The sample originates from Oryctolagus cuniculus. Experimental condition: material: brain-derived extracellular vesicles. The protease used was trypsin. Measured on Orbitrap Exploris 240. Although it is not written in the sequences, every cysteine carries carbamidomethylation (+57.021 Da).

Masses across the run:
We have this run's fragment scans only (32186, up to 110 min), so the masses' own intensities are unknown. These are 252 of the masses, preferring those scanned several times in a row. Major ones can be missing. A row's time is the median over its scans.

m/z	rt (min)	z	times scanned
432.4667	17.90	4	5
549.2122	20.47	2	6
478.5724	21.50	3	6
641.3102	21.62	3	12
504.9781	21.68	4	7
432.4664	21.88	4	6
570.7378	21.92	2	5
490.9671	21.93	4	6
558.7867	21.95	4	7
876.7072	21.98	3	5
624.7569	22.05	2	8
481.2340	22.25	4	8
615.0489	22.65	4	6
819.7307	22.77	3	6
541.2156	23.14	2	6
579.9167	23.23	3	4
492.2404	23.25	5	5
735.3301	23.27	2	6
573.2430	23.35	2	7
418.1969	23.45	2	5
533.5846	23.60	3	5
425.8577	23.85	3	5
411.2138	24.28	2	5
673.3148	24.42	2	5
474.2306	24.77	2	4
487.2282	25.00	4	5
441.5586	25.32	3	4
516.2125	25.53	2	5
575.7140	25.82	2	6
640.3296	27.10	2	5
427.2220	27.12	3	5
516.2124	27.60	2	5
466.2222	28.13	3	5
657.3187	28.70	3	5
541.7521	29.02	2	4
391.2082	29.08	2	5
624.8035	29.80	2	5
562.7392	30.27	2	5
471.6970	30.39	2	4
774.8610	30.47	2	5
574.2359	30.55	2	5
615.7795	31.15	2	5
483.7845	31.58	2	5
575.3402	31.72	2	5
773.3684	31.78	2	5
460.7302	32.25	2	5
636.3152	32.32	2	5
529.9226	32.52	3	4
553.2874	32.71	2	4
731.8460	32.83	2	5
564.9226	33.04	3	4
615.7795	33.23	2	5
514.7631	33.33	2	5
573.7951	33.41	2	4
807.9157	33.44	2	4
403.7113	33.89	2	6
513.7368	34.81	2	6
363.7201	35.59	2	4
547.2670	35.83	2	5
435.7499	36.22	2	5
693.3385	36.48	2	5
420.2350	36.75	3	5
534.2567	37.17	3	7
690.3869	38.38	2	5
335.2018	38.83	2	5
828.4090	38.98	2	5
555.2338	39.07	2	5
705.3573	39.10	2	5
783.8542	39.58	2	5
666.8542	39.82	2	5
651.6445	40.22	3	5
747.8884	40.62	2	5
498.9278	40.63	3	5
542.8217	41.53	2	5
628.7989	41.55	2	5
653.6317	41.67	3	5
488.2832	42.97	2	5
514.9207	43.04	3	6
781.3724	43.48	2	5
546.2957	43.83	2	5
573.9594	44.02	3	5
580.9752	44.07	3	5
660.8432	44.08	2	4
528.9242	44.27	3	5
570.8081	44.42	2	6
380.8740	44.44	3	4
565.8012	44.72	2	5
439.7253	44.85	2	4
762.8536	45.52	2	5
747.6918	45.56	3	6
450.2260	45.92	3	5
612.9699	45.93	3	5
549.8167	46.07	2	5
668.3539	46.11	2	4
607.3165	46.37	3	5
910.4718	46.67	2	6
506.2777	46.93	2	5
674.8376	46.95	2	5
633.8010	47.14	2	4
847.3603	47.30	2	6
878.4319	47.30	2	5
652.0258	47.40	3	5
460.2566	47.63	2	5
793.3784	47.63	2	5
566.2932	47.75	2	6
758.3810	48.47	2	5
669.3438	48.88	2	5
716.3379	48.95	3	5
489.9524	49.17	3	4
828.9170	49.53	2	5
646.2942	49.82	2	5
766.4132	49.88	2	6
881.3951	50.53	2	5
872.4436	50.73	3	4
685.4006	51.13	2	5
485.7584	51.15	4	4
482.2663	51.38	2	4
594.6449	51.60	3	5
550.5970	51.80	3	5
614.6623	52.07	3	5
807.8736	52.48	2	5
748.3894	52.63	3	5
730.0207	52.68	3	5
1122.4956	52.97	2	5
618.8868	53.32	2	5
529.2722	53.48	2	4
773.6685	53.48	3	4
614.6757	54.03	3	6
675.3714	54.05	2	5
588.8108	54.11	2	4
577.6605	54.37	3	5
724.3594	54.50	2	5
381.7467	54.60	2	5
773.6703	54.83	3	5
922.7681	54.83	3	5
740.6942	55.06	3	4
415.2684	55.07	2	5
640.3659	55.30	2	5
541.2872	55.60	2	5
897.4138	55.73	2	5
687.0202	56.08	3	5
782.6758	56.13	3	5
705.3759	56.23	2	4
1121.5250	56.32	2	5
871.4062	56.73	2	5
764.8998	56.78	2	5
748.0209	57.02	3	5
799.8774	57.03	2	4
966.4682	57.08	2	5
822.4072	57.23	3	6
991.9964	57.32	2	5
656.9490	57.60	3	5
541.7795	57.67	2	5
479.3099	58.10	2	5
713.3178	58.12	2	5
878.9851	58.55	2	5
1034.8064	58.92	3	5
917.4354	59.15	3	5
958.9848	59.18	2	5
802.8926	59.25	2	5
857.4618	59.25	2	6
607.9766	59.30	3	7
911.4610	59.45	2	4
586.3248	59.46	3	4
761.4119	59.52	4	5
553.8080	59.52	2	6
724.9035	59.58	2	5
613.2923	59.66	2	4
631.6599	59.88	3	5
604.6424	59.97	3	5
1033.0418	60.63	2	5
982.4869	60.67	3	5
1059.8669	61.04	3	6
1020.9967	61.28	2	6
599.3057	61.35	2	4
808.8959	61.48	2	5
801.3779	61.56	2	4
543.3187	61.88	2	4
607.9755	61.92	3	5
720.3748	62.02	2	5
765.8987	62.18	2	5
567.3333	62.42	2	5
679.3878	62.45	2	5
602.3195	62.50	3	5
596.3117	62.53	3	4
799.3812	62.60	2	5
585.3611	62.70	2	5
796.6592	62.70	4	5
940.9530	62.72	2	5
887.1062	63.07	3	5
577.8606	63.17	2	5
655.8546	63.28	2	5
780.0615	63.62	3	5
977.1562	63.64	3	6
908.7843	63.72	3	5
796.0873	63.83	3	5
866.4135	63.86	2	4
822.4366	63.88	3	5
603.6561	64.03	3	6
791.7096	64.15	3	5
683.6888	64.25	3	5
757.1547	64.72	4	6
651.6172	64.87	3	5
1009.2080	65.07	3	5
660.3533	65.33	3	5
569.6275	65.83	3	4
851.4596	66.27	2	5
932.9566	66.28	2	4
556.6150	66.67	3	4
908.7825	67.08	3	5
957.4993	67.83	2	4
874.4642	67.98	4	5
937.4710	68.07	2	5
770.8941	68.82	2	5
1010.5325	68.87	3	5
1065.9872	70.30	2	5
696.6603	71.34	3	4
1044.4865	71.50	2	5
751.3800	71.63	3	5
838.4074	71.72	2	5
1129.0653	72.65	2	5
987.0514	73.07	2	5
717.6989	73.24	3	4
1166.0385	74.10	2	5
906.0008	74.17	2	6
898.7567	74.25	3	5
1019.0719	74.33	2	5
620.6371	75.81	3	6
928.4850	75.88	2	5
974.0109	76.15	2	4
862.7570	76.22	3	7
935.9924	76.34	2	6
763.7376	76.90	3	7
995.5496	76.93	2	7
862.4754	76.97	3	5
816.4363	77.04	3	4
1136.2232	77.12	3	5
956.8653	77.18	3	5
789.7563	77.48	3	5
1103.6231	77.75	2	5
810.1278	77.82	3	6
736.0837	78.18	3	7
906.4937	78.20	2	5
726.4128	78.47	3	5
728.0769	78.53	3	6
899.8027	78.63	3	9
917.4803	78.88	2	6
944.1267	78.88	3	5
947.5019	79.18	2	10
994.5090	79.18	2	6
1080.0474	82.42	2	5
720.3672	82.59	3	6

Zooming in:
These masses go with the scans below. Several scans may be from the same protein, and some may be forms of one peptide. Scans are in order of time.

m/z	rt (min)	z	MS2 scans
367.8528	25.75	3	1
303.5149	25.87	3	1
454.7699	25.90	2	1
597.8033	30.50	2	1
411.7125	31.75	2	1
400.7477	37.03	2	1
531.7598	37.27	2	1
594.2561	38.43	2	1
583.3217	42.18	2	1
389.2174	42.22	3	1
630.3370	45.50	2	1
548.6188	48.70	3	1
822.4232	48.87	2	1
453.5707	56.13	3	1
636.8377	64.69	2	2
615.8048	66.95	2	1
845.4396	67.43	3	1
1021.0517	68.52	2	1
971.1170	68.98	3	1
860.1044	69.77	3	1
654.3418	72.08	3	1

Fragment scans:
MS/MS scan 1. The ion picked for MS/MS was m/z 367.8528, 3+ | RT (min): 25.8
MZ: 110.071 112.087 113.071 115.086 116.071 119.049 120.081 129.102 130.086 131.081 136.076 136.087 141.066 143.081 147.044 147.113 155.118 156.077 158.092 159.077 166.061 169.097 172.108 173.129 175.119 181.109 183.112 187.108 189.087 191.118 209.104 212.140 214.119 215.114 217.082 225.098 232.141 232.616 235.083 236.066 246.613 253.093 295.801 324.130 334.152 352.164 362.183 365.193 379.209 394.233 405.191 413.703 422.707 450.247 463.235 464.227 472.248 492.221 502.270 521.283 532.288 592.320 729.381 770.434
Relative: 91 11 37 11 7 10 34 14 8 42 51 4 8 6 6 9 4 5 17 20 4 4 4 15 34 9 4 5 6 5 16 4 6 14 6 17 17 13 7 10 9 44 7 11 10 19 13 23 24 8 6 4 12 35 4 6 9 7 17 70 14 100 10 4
Fragment matches: y1 +R = 175.12, y2 +G = 232.14, y3 +F = 379.21, y4 +A = 450.25, y5 +A = 521.28, y6 +A = 592.32, y7 +H = 729.38, y7++ = 365.19, y8++ +D = 422.71, b2 +GT = 159.08, y1-NH3 = 158.09, y2-NH3 = 215.11, y8-H2O++ = 413.70, y9-H2O++ = 463.24, b2-H2O = 141.07, b5-H2O = 492.22, b5-H2O++ = 246.61, a2 = 131.08, int. AA-CO = 115.09, int. AA = 143.08, int. HA-CO = 181.11, int. HA = 209.10, int. AAA = 214.12, int. DH-CO = 225.10, int. DH = 253.09, int. DHA = 324.13, int. VDH = 352.16, immonium H = 110.07, immonium R-NH3 = 112.09, immonium F = 120.08
First choice: GTVDHAAAFGR - almost certain
Source protein: Nucleoredoxin (NXN, G1SH26)

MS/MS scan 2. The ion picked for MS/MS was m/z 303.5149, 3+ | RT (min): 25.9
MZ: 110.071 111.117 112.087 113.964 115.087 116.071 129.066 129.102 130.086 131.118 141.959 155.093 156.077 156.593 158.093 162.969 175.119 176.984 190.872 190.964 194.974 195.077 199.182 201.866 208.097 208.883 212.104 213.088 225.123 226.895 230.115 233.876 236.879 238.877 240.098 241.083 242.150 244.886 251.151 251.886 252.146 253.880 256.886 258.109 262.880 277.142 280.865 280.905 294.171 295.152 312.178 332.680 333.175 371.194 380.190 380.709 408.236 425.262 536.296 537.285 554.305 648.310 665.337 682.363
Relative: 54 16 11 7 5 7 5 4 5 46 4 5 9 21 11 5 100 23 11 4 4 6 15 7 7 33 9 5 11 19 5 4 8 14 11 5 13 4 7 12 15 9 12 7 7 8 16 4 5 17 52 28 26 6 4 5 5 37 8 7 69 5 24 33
Fragment matches: y1 +R = 175.12, y2 +H = 312.18, y2++ = 156.59, y3 +I = 425.26, y4 +E = 554.31, y5 +Q = 682.36, y1-NH3 = 158.09, y2-NH3 = 295.15, y3-NH3 = 408.24, y4-H2O = 536.30, y5-NH3 = 665.34, y5-H2O++ = 332.68, y5-NH3++ = 333.18, a2 = 199.18, int. QE-CO = 230.12, int. QE-H2O = 240.10, int. LQ = 242.15, int. IH = 251.15, int. QE = 258.11, int. LQE = 371.19, int. EIH = 380.19, immonium H = 110.07, immonium R-NH3 = 112.09
First choice: ILQEIHR - almost certain
Source protein: Dipeptidyl peptidase like 10 (DPP10, G1TM04)

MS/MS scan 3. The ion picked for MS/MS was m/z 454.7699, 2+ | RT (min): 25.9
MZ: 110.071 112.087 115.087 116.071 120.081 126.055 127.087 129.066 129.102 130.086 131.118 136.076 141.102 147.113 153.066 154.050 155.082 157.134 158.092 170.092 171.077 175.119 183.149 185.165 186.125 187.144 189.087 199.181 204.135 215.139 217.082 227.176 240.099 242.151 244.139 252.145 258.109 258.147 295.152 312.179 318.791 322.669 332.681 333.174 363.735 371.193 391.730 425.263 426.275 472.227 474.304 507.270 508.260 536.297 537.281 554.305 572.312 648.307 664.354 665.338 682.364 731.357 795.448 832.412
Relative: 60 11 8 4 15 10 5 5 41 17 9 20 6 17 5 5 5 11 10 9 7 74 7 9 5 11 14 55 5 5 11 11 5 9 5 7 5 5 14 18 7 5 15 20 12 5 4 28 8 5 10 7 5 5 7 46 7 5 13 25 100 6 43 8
The same neutral mass as scan 2, in a different charge state and at about the same time. Shared peaks include that scan's y1, y2, y3, y4 and y5.
Fragment matches: y1 +R = 175.12, y2 +H = 312.18, y3 +I = 425.26, y4 +E = 554.31, y5 +Q = 682.36, y6 +L = 795.45, b2 +IL = 227.18, y1-NH3 = 158.09, y2-NH3 = 295.15, y4-H2O = 536.30, y4-NH3 = 537.28, y5-H2O = 664.35, y5-NH3 = 665.34, y5-H2O++ = 332.68, y5-NH3++ = 333.17, a2 = 199.18, int. QE-H2O = 240.10, int. LQ = 242.15, int. QE = 258.11, int. LQE = 371.19, immonium H = 110.07, immonium R-NH3 = 112.09
First choice: ILQEIHR - almost certain
Source protein: Dipeptidyl peptidase like 10 (DPP10, G1TM04)

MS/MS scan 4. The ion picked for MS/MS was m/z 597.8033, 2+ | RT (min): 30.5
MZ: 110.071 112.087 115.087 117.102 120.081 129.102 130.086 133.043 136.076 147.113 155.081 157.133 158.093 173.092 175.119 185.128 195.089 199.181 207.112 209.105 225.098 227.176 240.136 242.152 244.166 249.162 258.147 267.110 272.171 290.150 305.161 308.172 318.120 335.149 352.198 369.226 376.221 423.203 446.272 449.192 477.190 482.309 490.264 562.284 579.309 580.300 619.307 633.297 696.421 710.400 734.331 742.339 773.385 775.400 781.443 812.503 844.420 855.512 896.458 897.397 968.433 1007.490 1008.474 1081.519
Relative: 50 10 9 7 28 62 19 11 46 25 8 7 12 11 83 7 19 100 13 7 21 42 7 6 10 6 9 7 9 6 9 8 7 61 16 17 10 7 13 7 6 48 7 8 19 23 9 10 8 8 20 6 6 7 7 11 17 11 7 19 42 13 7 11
Fragment matches: y1 +K = 147.11, y3 +TQ = 376.22, y4 +N = 490.26, y5 +E = 619.31, y6 +D = 734.33, y7 +Y = 897.40, y8 +A = 968.43, y9 +L = 1081.52, b2 +IL = 227.18, y1-H2O = 129.10, y1-NH3 = 130.09, y2-NH3 = 258.15, a2 = 199.18, immonium Y = 136.08
First choice: ILAYDENTQK - almost certain
Source protein: Dipeptidyl peptidase like 10 (DPP10, G1TM04)

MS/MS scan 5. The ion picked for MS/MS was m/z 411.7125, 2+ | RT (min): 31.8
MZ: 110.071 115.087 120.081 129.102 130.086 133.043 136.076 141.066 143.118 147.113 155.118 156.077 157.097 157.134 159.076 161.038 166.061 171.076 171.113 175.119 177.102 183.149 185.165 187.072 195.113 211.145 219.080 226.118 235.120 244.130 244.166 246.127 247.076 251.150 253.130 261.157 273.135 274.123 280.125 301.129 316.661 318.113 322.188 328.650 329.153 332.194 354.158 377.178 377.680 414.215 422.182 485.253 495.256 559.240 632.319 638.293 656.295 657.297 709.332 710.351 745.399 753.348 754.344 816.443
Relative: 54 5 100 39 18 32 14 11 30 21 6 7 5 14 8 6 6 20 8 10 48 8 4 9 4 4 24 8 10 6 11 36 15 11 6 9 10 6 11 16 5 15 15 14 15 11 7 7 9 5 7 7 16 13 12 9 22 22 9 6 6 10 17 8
Fragment matches: y1 +K = 147.11, y2 +P = 244.17, y5 +FSC = 638.29, y6 +A = 709.33, b3 +IAF = 332.19, y1-H2O = 129.10, y1-NH3 = 130.09, a2 = 157.13, immonium F = 120.08, immonium C(cam) = 133.04
First choice: IAFSCPK - almost certain
Source protein: Nucleoredoxin (NXN, G1SH26)
Probably co-isolated: GFCLPPHCSR, 3+, precursor 410.85. Ions: y1 = 175.12, y3 = 422.18, y4 = 559.24, y5 = 656.30, y6 = 753.35

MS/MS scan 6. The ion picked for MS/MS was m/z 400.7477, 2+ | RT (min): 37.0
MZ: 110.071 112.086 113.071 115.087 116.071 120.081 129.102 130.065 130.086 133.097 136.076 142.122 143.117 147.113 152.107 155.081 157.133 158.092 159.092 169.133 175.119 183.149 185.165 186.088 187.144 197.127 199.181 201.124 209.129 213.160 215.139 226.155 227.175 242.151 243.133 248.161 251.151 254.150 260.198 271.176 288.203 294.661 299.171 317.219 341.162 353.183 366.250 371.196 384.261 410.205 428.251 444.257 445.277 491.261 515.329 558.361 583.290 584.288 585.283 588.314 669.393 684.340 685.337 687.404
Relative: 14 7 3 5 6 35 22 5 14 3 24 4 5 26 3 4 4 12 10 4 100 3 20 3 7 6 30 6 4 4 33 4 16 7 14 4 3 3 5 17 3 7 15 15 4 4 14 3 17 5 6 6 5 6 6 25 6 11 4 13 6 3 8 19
Fragment matches: y1 +K = 147.11, y2 +I = 260.20, y3 +G = 317.22, y4 +Q = 445.28, y5 +L = 558.36, y6 +E = 687.40, b2 +LE = 243.13, y1-H2O = 129.10, y1-NH3 = 130.09, y4-NH3 = 428.25, y6-H2O = 669.39, a2 = 215.14, int. LQG = 299.17, int. ELQ-H2O = 353.18, int. ELQ = 371.20
First choice: LELQGIK - almost certain
Source protein: Nucleoredoxin (NXN, G1SH26)

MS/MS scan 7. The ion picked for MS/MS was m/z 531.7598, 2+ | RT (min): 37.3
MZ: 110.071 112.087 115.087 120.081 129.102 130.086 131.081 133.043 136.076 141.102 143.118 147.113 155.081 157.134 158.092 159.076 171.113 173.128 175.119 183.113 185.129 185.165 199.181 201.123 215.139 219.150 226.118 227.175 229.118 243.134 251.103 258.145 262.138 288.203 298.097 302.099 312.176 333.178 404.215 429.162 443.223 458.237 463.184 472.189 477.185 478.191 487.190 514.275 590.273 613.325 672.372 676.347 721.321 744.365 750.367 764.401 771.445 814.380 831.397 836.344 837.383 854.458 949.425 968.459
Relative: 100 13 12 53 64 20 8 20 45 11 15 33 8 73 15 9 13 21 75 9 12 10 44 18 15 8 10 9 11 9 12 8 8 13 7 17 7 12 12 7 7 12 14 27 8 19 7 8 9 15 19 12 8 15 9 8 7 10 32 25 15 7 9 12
Fragment matches: y1 +K = 147.11, y2 +D = 262.14, y3 +A = 333.18, y4 +A = 404.22, y7 +DAM = 721.32, y8 +D = 836.34, y9 +L = 949.43, b2 +LL = 227.18, y1-H2O = 129.10, y1-NH3 = 130.09, a2 = 199.18
First choice: LLDDAMAADK - almost certain
Source protein: Nucleoredoxin (NXN, G1SH26)
Probably co-isolated: ALDYCHSMGIMHR, 3+, precursor 530.90. Ions: y1 = 175.12, b2 = 185.13, y2 = 312.18, y5 = 613.33, y6 = 744.37, y7 = 831.40, y8 = 968.46

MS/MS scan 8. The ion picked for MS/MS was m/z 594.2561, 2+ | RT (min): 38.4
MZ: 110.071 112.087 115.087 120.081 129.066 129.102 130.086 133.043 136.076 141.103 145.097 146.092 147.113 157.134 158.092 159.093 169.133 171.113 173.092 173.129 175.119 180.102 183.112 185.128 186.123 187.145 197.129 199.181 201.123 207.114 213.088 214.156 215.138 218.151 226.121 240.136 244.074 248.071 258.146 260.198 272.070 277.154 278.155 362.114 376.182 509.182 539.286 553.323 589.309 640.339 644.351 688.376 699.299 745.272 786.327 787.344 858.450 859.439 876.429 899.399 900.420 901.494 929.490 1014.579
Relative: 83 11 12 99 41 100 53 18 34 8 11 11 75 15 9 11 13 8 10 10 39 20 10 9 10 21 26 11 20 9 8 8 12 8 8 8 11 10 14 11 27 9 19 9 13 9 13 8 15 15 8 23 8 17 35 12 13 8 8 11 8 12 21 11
Fragment matches: y1 +K = 147.11, y2 +M = 278.16, y5 +CNF = 699.30, y6 +S = 786.33, y7 +I = 899.40, y1-H2O = 129.10, y1-NH3 = 130.09, b2-NH3 = 272.07, b6-H2O = 745.27, int. SCN = 362.11, int. SCNF = 509.18, immonium F = 120.08, immonium C(cam) = 133.04
First choice: QCISCNFMK - almost certain
Source protein: Dipeptidyl peptidase like 10 (DPP10, G1TM04)

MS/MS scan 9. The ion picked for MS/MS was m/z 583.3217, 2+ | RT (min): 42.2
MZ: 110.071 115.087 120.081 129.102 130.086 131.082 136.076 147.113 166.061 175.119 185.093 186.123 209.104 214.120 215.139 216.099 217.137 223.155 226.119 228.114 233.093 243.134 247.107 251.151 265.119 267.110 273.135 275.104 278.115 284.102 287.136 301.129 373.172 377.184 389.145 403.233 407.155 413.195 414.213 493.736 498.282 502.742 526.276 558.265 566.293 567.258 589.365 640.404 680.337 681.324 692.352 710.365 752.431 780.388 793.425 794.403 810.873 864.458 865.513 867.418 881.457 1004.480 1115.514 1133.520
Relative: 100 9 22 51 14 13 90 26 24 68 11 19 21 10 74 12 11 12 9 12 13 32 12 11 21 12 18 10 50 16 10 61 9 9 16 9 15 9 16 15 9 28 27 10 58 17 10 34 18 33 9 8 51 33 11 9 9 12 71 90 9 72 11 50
Fragment matches: y1 +R = 175.12, y5 = 589.37, y6 +Y = 752.43, y7 +L = 865.51, b2 +YH = 301.13, b3 +L = 414.21, a2 = 273.14, immonium H = 110.07, immonium Y = 136.08
First choice: YHLYSTILR - almost certain
Source protein: Dipeptidyl peptidase like 10 (DPP10, G1TM04)
Probably co-isolated: SDVAILYNDR, 2+, precursor 583.30. Ions: b4 = 373.17, y5 = 680.34, y6 = 793.43, y7 = 864.46

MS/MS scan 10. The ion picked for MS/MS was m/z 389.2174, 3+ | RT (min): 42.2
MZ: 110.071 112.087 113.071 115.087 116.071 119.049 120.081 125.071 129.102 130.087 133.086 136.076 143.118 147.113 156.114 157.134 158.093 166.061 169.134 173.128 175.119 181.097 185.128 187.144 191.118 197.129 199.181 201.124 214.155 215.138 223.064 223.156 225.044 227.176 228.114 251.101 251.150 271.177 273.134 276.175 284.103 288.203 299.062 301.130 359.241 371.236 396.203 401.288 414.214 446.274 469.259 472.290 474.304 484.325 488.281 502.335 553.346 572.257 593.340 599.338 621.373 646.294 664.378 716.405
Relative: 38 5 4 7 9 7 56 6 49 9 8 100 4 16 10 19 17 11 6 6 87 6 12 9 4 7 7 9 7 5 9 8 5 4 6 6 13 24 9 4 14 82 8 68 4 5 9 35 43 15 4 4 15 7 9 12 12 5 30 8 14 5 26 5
The same neutral mass as scan 9, in a different charge state and at about the same time. Recurring here: that scan's b2, b3 and y1.
Fragment matches: y1 +R = 175.12, y2 +L = 288.20, y3 +I = 401.29, y4 +T = 502.34, b2 +YH = 301.13, b3 +L = 414.21, y1-NH3 = 158.09, y2-NH3 = 271.18, y4-H2O = 484.33, b3-H2O = 396.20, b5-H2O = 646.29, a2 = 273.13, int. TI-CO = 187.14, int. TI-H2O = 197.13, int. IL-CO = 199.18, int. TI = 215.14, int. HL-CO = 223.16, int. IL = 227.18, int. YS = 251.10, int. HL = 251.15, immonium H = 110.07, immonium R-NH3 = 112.09, immonium Y = 136.08
First choice: YHLYSTILR - almost certain
Source protein: Dipeptidyl peptidase like 10 (DPP10, G1TM04)

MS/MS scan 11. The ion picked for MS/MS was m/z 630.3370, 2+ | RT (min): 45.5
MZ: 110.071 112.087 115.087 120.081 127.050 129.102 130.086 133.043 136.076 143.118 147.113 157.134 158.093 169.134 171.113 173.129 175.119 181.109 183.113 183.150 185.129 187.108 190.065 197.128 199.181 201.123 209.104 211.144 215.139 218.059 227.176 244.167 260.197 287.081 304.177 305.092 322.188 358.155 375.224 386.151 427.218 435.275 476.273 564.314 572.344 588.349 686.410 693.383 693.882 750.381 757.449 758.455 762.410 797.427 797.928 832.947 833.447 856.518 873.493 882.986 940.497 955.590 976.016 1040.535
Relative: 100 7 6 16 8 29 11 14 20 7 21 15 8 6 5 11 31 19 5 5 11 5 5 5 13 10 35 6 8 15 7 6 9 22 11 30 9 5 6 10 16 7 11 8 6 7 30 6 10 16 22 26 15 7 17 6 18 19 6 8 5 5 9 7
Fragment matches: y1 +K = 147.11, y2 +L = 260.20, y3 +D = 375.22, y4 +T = 476.27, y6 +PI = 686.41, y7 +A = 757.45, y8 +V = 856.52, y9 +V = 955.59, b2 +CG = 218.06, b3 +S = 305.09, y1-H2O = 129.10, y1-NH3 = 130.09, b3-H2O = 287.08, b4-H2O = 386.15, a1 = 133.04, a2 = 190.07, int. PITD = 427.22
First choice: CGSVVAPITDLK - almost certain
Source protein: Dipeptidyl peptidase like 10 (DPP10, G1TM04)
Probably co-isolated: HALLEADVAAHQDRIDGITIQAR, 4+, precursor 629.09. Ions: y1 = 175.12, b2 = 209.10, b3 = 322.19, b4 = 435.28, b5 = 564.31, y5 = 588.35, b7 = 750.38, y7 = 758.46

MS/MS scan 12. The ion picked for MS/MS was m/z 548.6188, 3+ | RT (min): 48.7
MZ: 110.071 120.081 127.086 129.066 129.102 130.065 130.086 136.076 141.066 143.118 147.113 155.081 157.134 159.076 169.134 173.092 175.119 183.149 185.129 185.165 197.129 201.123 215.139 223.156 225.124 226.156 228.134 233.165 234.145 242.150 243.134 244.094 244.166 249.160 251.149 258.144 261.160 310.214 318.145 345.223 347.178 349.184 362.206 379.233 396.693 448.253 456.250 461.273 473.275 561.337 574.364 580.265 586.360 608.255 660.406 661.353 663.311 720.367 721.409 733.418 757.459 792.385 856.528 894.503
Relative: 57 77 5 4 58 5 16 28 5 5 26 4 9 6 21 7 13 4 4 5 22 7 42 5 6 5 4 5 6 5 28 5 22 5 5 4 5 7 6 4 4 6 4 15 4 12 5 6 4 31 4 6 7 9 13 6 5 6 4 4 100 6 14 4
Fragment matches: y1 +K = 147.11, y2 +S = 234.15, y3 +Q = 362.21, y4 +V = 461.27, y5 +L = 574.36, b5 = 608.26, b7 +IA = 792.39, b7++ = 396.69, y1-H2O = 129.10, y1-NH3 = 130.09, y3-NH3++ = 173.09, a2 = 159.08, a5 = 580.27, immonium H = 110.07, immonium F = 120.08
First choice: GEFHHIAMFLVQSK - almost certain
Source protein: Dipeptidyl peptidase like 10 (DPP10, G1TM04)

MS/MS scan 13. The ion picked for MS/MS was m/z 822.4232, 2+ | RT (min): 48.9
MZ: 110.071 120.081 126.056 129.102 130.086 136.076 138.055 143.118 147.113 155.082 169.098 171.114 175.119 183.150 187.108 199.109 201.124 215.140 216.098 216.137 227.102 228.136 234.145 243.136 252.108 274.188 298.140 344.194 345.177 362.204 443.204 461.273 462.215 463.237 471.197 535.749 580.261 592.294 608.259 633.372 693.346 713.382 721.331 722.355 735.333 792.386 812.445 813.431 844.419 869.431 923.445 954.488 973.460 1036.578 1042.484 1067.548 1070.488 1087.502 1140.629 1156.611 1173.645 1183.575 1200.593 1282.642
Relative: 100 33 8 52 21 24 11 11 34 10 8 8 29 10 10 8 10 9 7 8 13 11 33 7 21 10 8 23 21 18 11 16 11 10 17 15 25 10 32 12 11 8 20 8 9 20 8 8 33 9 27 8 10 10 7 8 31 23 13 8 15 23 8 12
Same neutral mass as scan 12, at another charge and at about the same time. Recurring here: scan 12's b5, b7, y1, y2, y3 and y4.
Fragment matches: y1 +K = 147.11, y2 +S = 234.15, y3 +Q = 362.20, y4 +V = 461.27, y9 = 1036.58, y10 +H = 1173.65, b4 = 471.20, b5 +H = 608.26, b7 +IA = 792.39, b8++ +M = 462.22, b9 +F = 1070.49, b9++ = 535.75, b10 +L = 1183.58, b10++ = 592.29, b11 +V = 1282.64, y1-H2O = 129.10, y1-NH3 = 130.09, y2-H2O = 216.14, y3-H2O = 344.19, y3-NH3 = 345.18, y10-NH3 = 1156.61, a4 = 443.20, a5 = 580.26, int. QS = 216.10, int. VQ = 228.14, int. IAMF = 463.24, immonium H = 110.07, immonium F = 120.08
First choice: GEFHHIAMFLVQSK - almost certain
Source protein: Dipeptidyl peptidase like 10 (DPP10, G1TM04)

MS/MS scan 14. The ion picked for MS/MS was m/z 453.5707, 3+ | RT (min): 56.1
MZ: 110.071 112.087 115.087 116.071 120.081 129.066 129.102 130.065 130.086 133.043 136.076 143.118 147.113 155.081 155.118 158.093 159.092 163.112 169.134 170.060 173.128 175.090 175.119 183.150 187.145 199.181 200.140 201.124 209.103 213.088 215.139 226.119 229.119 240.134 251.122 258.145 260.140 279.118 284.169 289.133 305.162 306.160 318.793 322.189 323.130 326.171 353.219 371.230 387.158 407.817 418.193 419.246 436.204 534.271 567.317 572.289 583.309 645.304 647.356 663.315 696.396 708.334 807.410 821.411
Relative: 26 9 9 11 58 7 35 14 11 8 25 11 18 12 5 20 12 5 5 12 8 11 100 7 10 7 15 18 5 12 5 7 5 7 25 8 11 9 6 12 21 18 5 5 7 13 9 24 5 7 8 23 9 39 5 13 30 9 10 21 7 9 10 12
Fragment matches: y1 +R = 175.12, y2 +M = 306.16, y3 +L = 419.25, y4 +D = 534.27, y5 +E = 663.32, b2 +KE = 258.15, b3 +L = 371.23, b5 +PD = 583.31, b6 +L = 696.40, y1-NH3 = 158.09, y2-NH3 = 289.13, y5-H2O = 645.30, b2-H2O = 240.13, b3-H2O = 353.22, int. LPD = 326.17, immonium R-NH3 = 112.09
First choice: KELPDLEDLMR - almost certain
Source protein: Nucleoredoxin (NXN, G1SH26)

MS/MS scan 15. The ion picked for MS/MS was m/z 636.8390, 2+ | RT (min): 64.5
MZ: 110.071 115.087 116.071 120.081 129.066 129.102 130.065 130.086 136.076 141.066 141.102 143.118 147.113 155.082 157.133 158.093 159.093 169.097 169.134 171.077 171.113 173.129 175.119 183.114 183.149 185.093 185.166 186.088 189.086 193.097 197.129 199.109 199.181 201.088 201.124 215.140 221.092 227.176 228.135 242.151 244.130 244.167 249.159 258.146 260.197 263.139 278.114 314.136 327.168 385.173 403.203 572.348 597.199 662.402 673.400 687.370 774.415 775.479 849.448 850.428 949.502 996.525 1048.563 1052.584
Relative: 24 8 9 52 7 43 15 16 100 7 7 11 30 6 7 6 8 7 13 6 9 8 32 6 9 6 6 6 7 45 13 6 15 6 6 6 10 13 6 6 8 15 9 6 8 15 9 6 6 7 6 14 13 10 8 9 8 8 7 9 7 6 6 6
Fragment matches: y1 +K = 147.11, y2 +L = 260.20, y7 = 775.48, y10 +GGY = 1052.58, b2 +GY = 221.09, b3 +G = 278.11, y1-H2O = 129.10, y1-NH3 = 130.09, a2 = 193.10, int. IASM = 403.20, immonium Y = 136.08
First choice: GYGGYIASMILK - almost certain
Source protein: Dipeptidyl peptidase like 10 (DPP10, G1TM04)

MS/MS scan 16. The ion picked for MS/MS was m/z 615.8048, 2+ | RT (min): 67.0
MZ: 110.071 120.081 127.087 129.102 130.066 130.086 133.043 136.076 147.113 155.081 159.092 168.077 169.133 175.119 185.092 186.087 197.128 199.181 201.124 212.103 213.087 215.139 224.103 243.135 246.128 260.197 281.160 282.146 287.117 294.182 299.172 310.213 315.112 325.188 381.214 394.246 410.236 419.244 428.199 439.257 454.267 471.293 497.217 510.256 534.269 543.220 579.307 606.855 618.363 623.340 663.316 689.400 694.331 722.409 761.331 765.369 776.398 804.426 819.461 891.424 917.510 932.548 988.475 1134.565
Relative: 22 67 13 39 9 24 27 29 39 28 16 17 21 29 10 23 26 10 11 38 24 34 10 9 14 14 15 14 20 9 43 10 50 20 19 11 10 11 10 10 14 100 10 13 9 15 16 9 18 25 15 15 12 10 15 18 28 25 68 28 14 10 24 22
Relative to scan 14, this peptide measures about 128.10 Da lighter. Shared peaks include that scan's y1, y3, y4 and y5. Moved by the same mass: that scan's b3 to 243.14 (b2 here).
Fragment matches: y1 +R = 175.12, y3 +LM = 419.24, y4 +D = 534.27, y5 +E = 663.32, y6 +L = 776.40, y7 +D = 891.42, y8 +P = 988.48, b2 +EL = 243.14, a2 = 215.14
First choice: ELPDLEDLMR - highly likely
Source protein: Nucleoredoxin (NXN, G1SH26)
Probably co-isolated: QGLLPVLESFK, 2+, precursor 615.86. Ions: y1 = 147.11, b2 = 186.09, y2 = 294.18, b3 = 299.17, y3 = 381.21, y4 = 510.26, y5 = 623.34, y6 = 722.41, y7 = 819.46, y8 = 932.55

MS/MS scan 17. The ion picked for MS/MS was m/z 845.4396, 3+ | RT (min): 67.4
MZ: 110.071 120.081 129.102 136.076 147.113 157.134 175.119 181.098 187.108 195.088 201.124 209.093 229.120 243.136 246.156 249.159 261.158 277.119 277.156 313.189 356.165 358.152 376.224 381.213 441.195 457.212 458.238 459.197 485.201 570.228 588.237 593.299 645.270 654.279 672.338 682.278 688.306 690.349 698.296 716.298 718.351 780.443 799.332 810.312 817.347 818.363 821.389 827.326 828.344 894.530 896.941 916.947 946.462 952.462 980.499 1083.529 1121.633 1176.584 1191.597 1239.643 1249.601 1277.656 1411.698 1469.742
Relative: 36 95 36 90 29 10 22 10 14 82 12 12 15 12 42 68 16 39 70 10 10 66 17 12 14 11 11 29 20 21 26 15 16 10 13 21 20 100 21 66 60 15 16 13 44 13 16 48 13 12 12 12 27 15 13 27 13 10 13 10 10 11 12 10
Fragment matches: y1 +K = 147.11, y3 +SF = 381.21, y5 +PD = 593.30, y6 +P = 690.35, y7 +M = 821.39, y10 +LEL = 1176.58, y11 +T = 1277.66, y16++ = 916.95, b2 +LY = 277.16, b3 +V = 376.22, y1-H2O = 129.10, y6-H2O = 672.34, b11-H2O = 1239.64, a2 = 249.16, int. VVN = 313.19, immonium H = 110.07, immonium F = 120.08, immonium Y = 136.08
First choice: LYVVNLYGPTHTLELMPPDSFK - highly likely
Source protein: Dipeptidyl peptidase like 10 (DPP10, G1TM04)

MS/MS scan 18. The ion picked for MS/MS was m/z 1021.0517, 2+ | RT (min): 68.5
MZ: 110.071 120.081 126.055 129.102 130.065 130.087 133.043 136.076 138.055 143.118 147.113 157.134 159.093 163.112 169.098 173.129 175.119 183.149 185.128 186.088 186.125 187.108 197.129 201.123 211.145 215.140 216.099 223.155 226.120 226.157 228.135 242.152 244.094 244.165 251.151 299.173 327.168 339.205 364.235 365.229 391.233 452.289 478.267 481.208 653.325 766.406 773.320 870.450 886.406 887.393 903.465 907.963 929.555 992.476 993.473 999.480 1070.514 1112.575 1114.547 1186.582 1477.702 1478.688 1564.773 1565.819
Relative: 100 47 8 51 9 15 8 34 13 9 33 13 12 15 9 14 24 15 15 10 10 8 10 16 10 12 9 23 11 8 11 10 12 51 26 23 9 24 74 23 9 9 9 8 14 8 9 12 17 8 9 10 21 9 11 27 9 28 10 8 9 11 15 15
Fragment matches: y1 +K = 147.11, y2 +P = 244.17, y3 +F = 391.23, y4 +S = 478.27, y8 = 929.56, y13 = 1564.77, y15++ +HI = 907.96, b3 +ILH = 364.24, b7 = 870.45, b8 +E = 999.48, b9 +L = 1112.58, y1-H2O = 129.10, y1-NH3 = 130.09, y2-H2O = 226.16, int. LS-CO = 173.13, int. LP-CO = 183.15, int. LS = 201.12, int. LP = 211.15, int. LH-CO = 223.16, int. LQ = 242.15, int. LH = 251.15, int. PLQ = 339.21, int. LPLQ = 452.29, int. HIDD = 481.21, immonium H = 110.07, immonium F = 120.08, immonium Y = 136.08
First choice: ILHIDDYELPLQLSFPK - almost certain
Source protein: Dipeptidyl peptidase like 10 (DPP10, G1TM04)

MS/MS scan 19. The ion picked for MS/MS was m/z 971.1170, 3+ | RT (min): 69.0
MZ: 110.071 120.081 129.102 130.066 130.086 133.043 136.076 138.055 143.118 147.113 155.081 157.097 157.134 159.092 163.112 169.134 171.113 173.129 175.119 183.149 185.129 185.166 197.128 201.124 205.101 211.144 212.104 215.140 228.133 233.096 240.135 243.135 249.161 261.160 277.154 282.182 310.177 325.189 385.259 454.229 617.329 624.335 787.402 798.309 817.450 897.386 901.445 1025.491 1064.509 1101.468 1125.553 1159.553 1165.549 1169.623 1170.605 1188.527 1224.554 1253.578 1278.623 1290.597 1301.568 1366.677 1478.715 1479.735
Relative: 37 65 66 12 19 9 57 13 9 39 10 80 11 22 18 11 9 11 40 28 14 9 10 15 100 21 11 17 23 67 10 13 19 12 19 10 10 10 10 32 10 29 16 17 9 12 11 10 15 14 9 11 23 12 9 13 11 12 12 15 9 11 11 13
Fragment matches: y1 +K = 147.11, y2 +Y = 310.18, y4 +GS = 454.23, y6 +GI = 624.34, y7 +Y = 787.40, y8 +N = 901.45, y9 +Y = 1064.51, y10 +T = 1165.55, y11 +L = 1278.62, y13 +AE = 1478.72, y20++ = 1159.55, b2 +TM = 233.10, y1-H2O = 129.10, y1-NH3 = 130.09, a2 = 205.10, int. VA-CO = 143.12, int. GP = 155.08, int. VG = 157.10, int. VA = 171.11, int. LT-H2O = 197.13, int. LT = 215.14, int. GIG = 228.13, int. EL = 243.14, immonium H = 110.07, immonium F = 120.08, immonium Y = 136.08
First choice: TMVGFGPEDDHFVAELTYNYGIGSYK as its M+1 isotope - highly likely
Source protein: Nucleoredoxin (NXN, G1SH26)

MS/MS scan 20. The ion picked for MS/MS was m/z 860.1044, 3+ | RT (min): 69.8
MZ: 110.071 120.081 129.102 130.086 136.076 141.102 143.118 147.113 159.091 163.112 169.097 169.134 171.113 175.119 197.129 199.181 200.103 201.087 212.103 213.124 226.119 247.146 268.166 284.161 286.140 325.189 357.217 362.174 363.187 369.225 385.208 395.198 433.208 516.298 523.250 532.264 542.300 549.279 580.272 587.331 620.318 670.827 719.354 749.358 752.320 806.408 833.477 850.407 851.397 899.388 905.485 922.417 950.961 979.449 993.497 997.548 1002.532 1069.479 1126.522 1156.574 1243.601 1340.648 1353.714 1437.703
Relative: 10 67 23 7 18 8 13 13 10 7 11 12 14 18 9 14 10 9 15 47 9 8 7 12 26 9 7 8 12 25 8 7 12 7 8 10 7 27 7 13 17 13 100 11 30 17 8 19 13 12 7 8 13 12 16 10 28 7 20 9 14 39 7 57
Fragment matches: y1 +R = 175.12, y3 +GY = 395.20, y5 +PG = 549.28, y6 +A = 620.32, y7 +E = 749.36, y8 +T = 850.41, y9 +E = 979.45, y10 +F = 1126.52, b8 = 997.55, b12 = 1353.71, int. PGG = 212.10, int. APG = 226.12, int. EGV = 286.14, int. EGVF = 433.21, immonium F = 120.08, immonium Y = 136.08, immonium W = 159.09
First choice: KLEWPLTEVAEGVFETEAPGGYR - highly likely
Source protein: Nucleoredoxin (NXN, G1SH26)

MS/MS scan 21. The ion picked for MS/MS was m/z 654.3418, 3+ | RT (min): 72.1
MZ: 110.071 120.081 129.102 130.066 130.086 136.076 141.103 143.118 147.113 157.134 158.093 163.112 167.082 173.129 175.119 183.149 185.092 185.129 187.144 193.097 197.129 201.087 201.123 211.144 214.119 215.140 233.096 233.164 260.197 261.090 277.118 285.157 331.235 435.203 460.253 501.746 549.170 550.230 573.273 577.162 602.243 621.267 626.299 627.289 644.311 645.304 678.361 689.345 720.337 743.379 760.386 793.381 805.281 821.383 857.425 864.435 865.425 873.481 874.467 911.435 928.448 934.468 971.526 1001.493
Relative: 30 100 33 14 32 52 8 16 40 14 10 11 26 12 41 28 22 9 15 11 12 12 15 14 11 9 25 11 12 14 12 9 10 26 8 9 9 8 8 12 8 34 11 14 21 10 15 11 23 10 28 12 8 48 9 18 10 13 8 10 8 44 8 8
Fragment matches: y1 +R = 175.12, b7 = 760.39, b7-NH3 = 743.38, a2 = 158.09, immonium Y = 136.08
First choice: GQAILNYQNDVLELNTR - less likely
Source protein: WD repeat domain 49 (WDR49, G1SXX6), if the peptide is right
Probably co-isolated: QMAEIAVNAVLTVADMER, 3+, precursor 654.33. Ions: y3 = 435.20, y4 = 550.23, b5 = 573.27, y5 = 621.27, b6 = 644.31, y6 = 720.34, y7 = 821.38, y8 = 934.47

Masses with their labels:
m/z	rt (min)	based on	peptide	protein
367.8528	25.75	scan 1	GTVDHAAAFGR	NXN
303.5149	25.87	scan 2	ILQEIHR	DPP10
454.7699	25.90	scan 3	ILQEIHR	DPP10
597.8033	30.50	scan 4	ILAYDENTQK	DPP10
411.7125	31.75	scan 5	IAFSCPK	NXN
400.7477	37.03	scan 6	LELQGIK	NXN
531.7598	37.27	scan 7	LLDDAMAADK	NXN
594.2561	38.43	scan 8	QCISCNFMK	DPP10
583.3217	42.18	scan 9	YHLYSTILR	DPP10
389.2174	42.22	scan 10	YHLYSTILR	DPP10
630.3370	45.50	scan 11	CGSVVAPITDLK	DPP10
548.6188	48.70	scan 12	GEFHHIAMFLVQSK	DPP10
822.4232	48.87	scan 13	GEFHHIAMFLVQSK	DPP10
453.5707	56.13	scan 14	KELPDLEDLMR	NXN
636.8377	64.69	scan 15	GYGGYIASMILK	DPP10
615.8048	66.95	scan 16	ELPDLEDLMR	NXN
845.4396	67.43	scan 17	LYVVNLYGPTHTLELMPPDSFK	DPP10
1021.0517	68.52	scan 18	ILHIDDYELPLQLSFPK	DPP10
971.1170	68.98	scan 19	TMVGFGPEDDHFVAELTYNYGIGSYK as its M+1 isotope	NXN
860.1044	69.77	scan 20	KLEWPLTEVAEGVFETEAPGGYR	NXN
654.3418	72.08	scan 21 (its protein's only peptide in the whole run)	GQAILNYQNDVLELNTR (only a guess)	WDR49, if the peptide is right (rests on one peptide)

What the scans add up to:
- Scans 1, 5, 6, 7, 14, 16, 19 and 20: 8 peptides of Nucleoredoxin (NXN, G1SH26). These scans cover residues 403-428, 449-471, 531-566 and 621-630 of its 645 residues.
- Scans 2, 3, 4, 8, 9, 10, 11, 12, 13, 15, 17 and 18: 9 peptides of Dipeptidyl peptidase like 10 (DPP10, G1TM04). These scans cover residues 280-301, 382-395, 414-423, 450-458, 523-539, 597-603, 637-648, 656-667 and 753-761 of its 782 residues.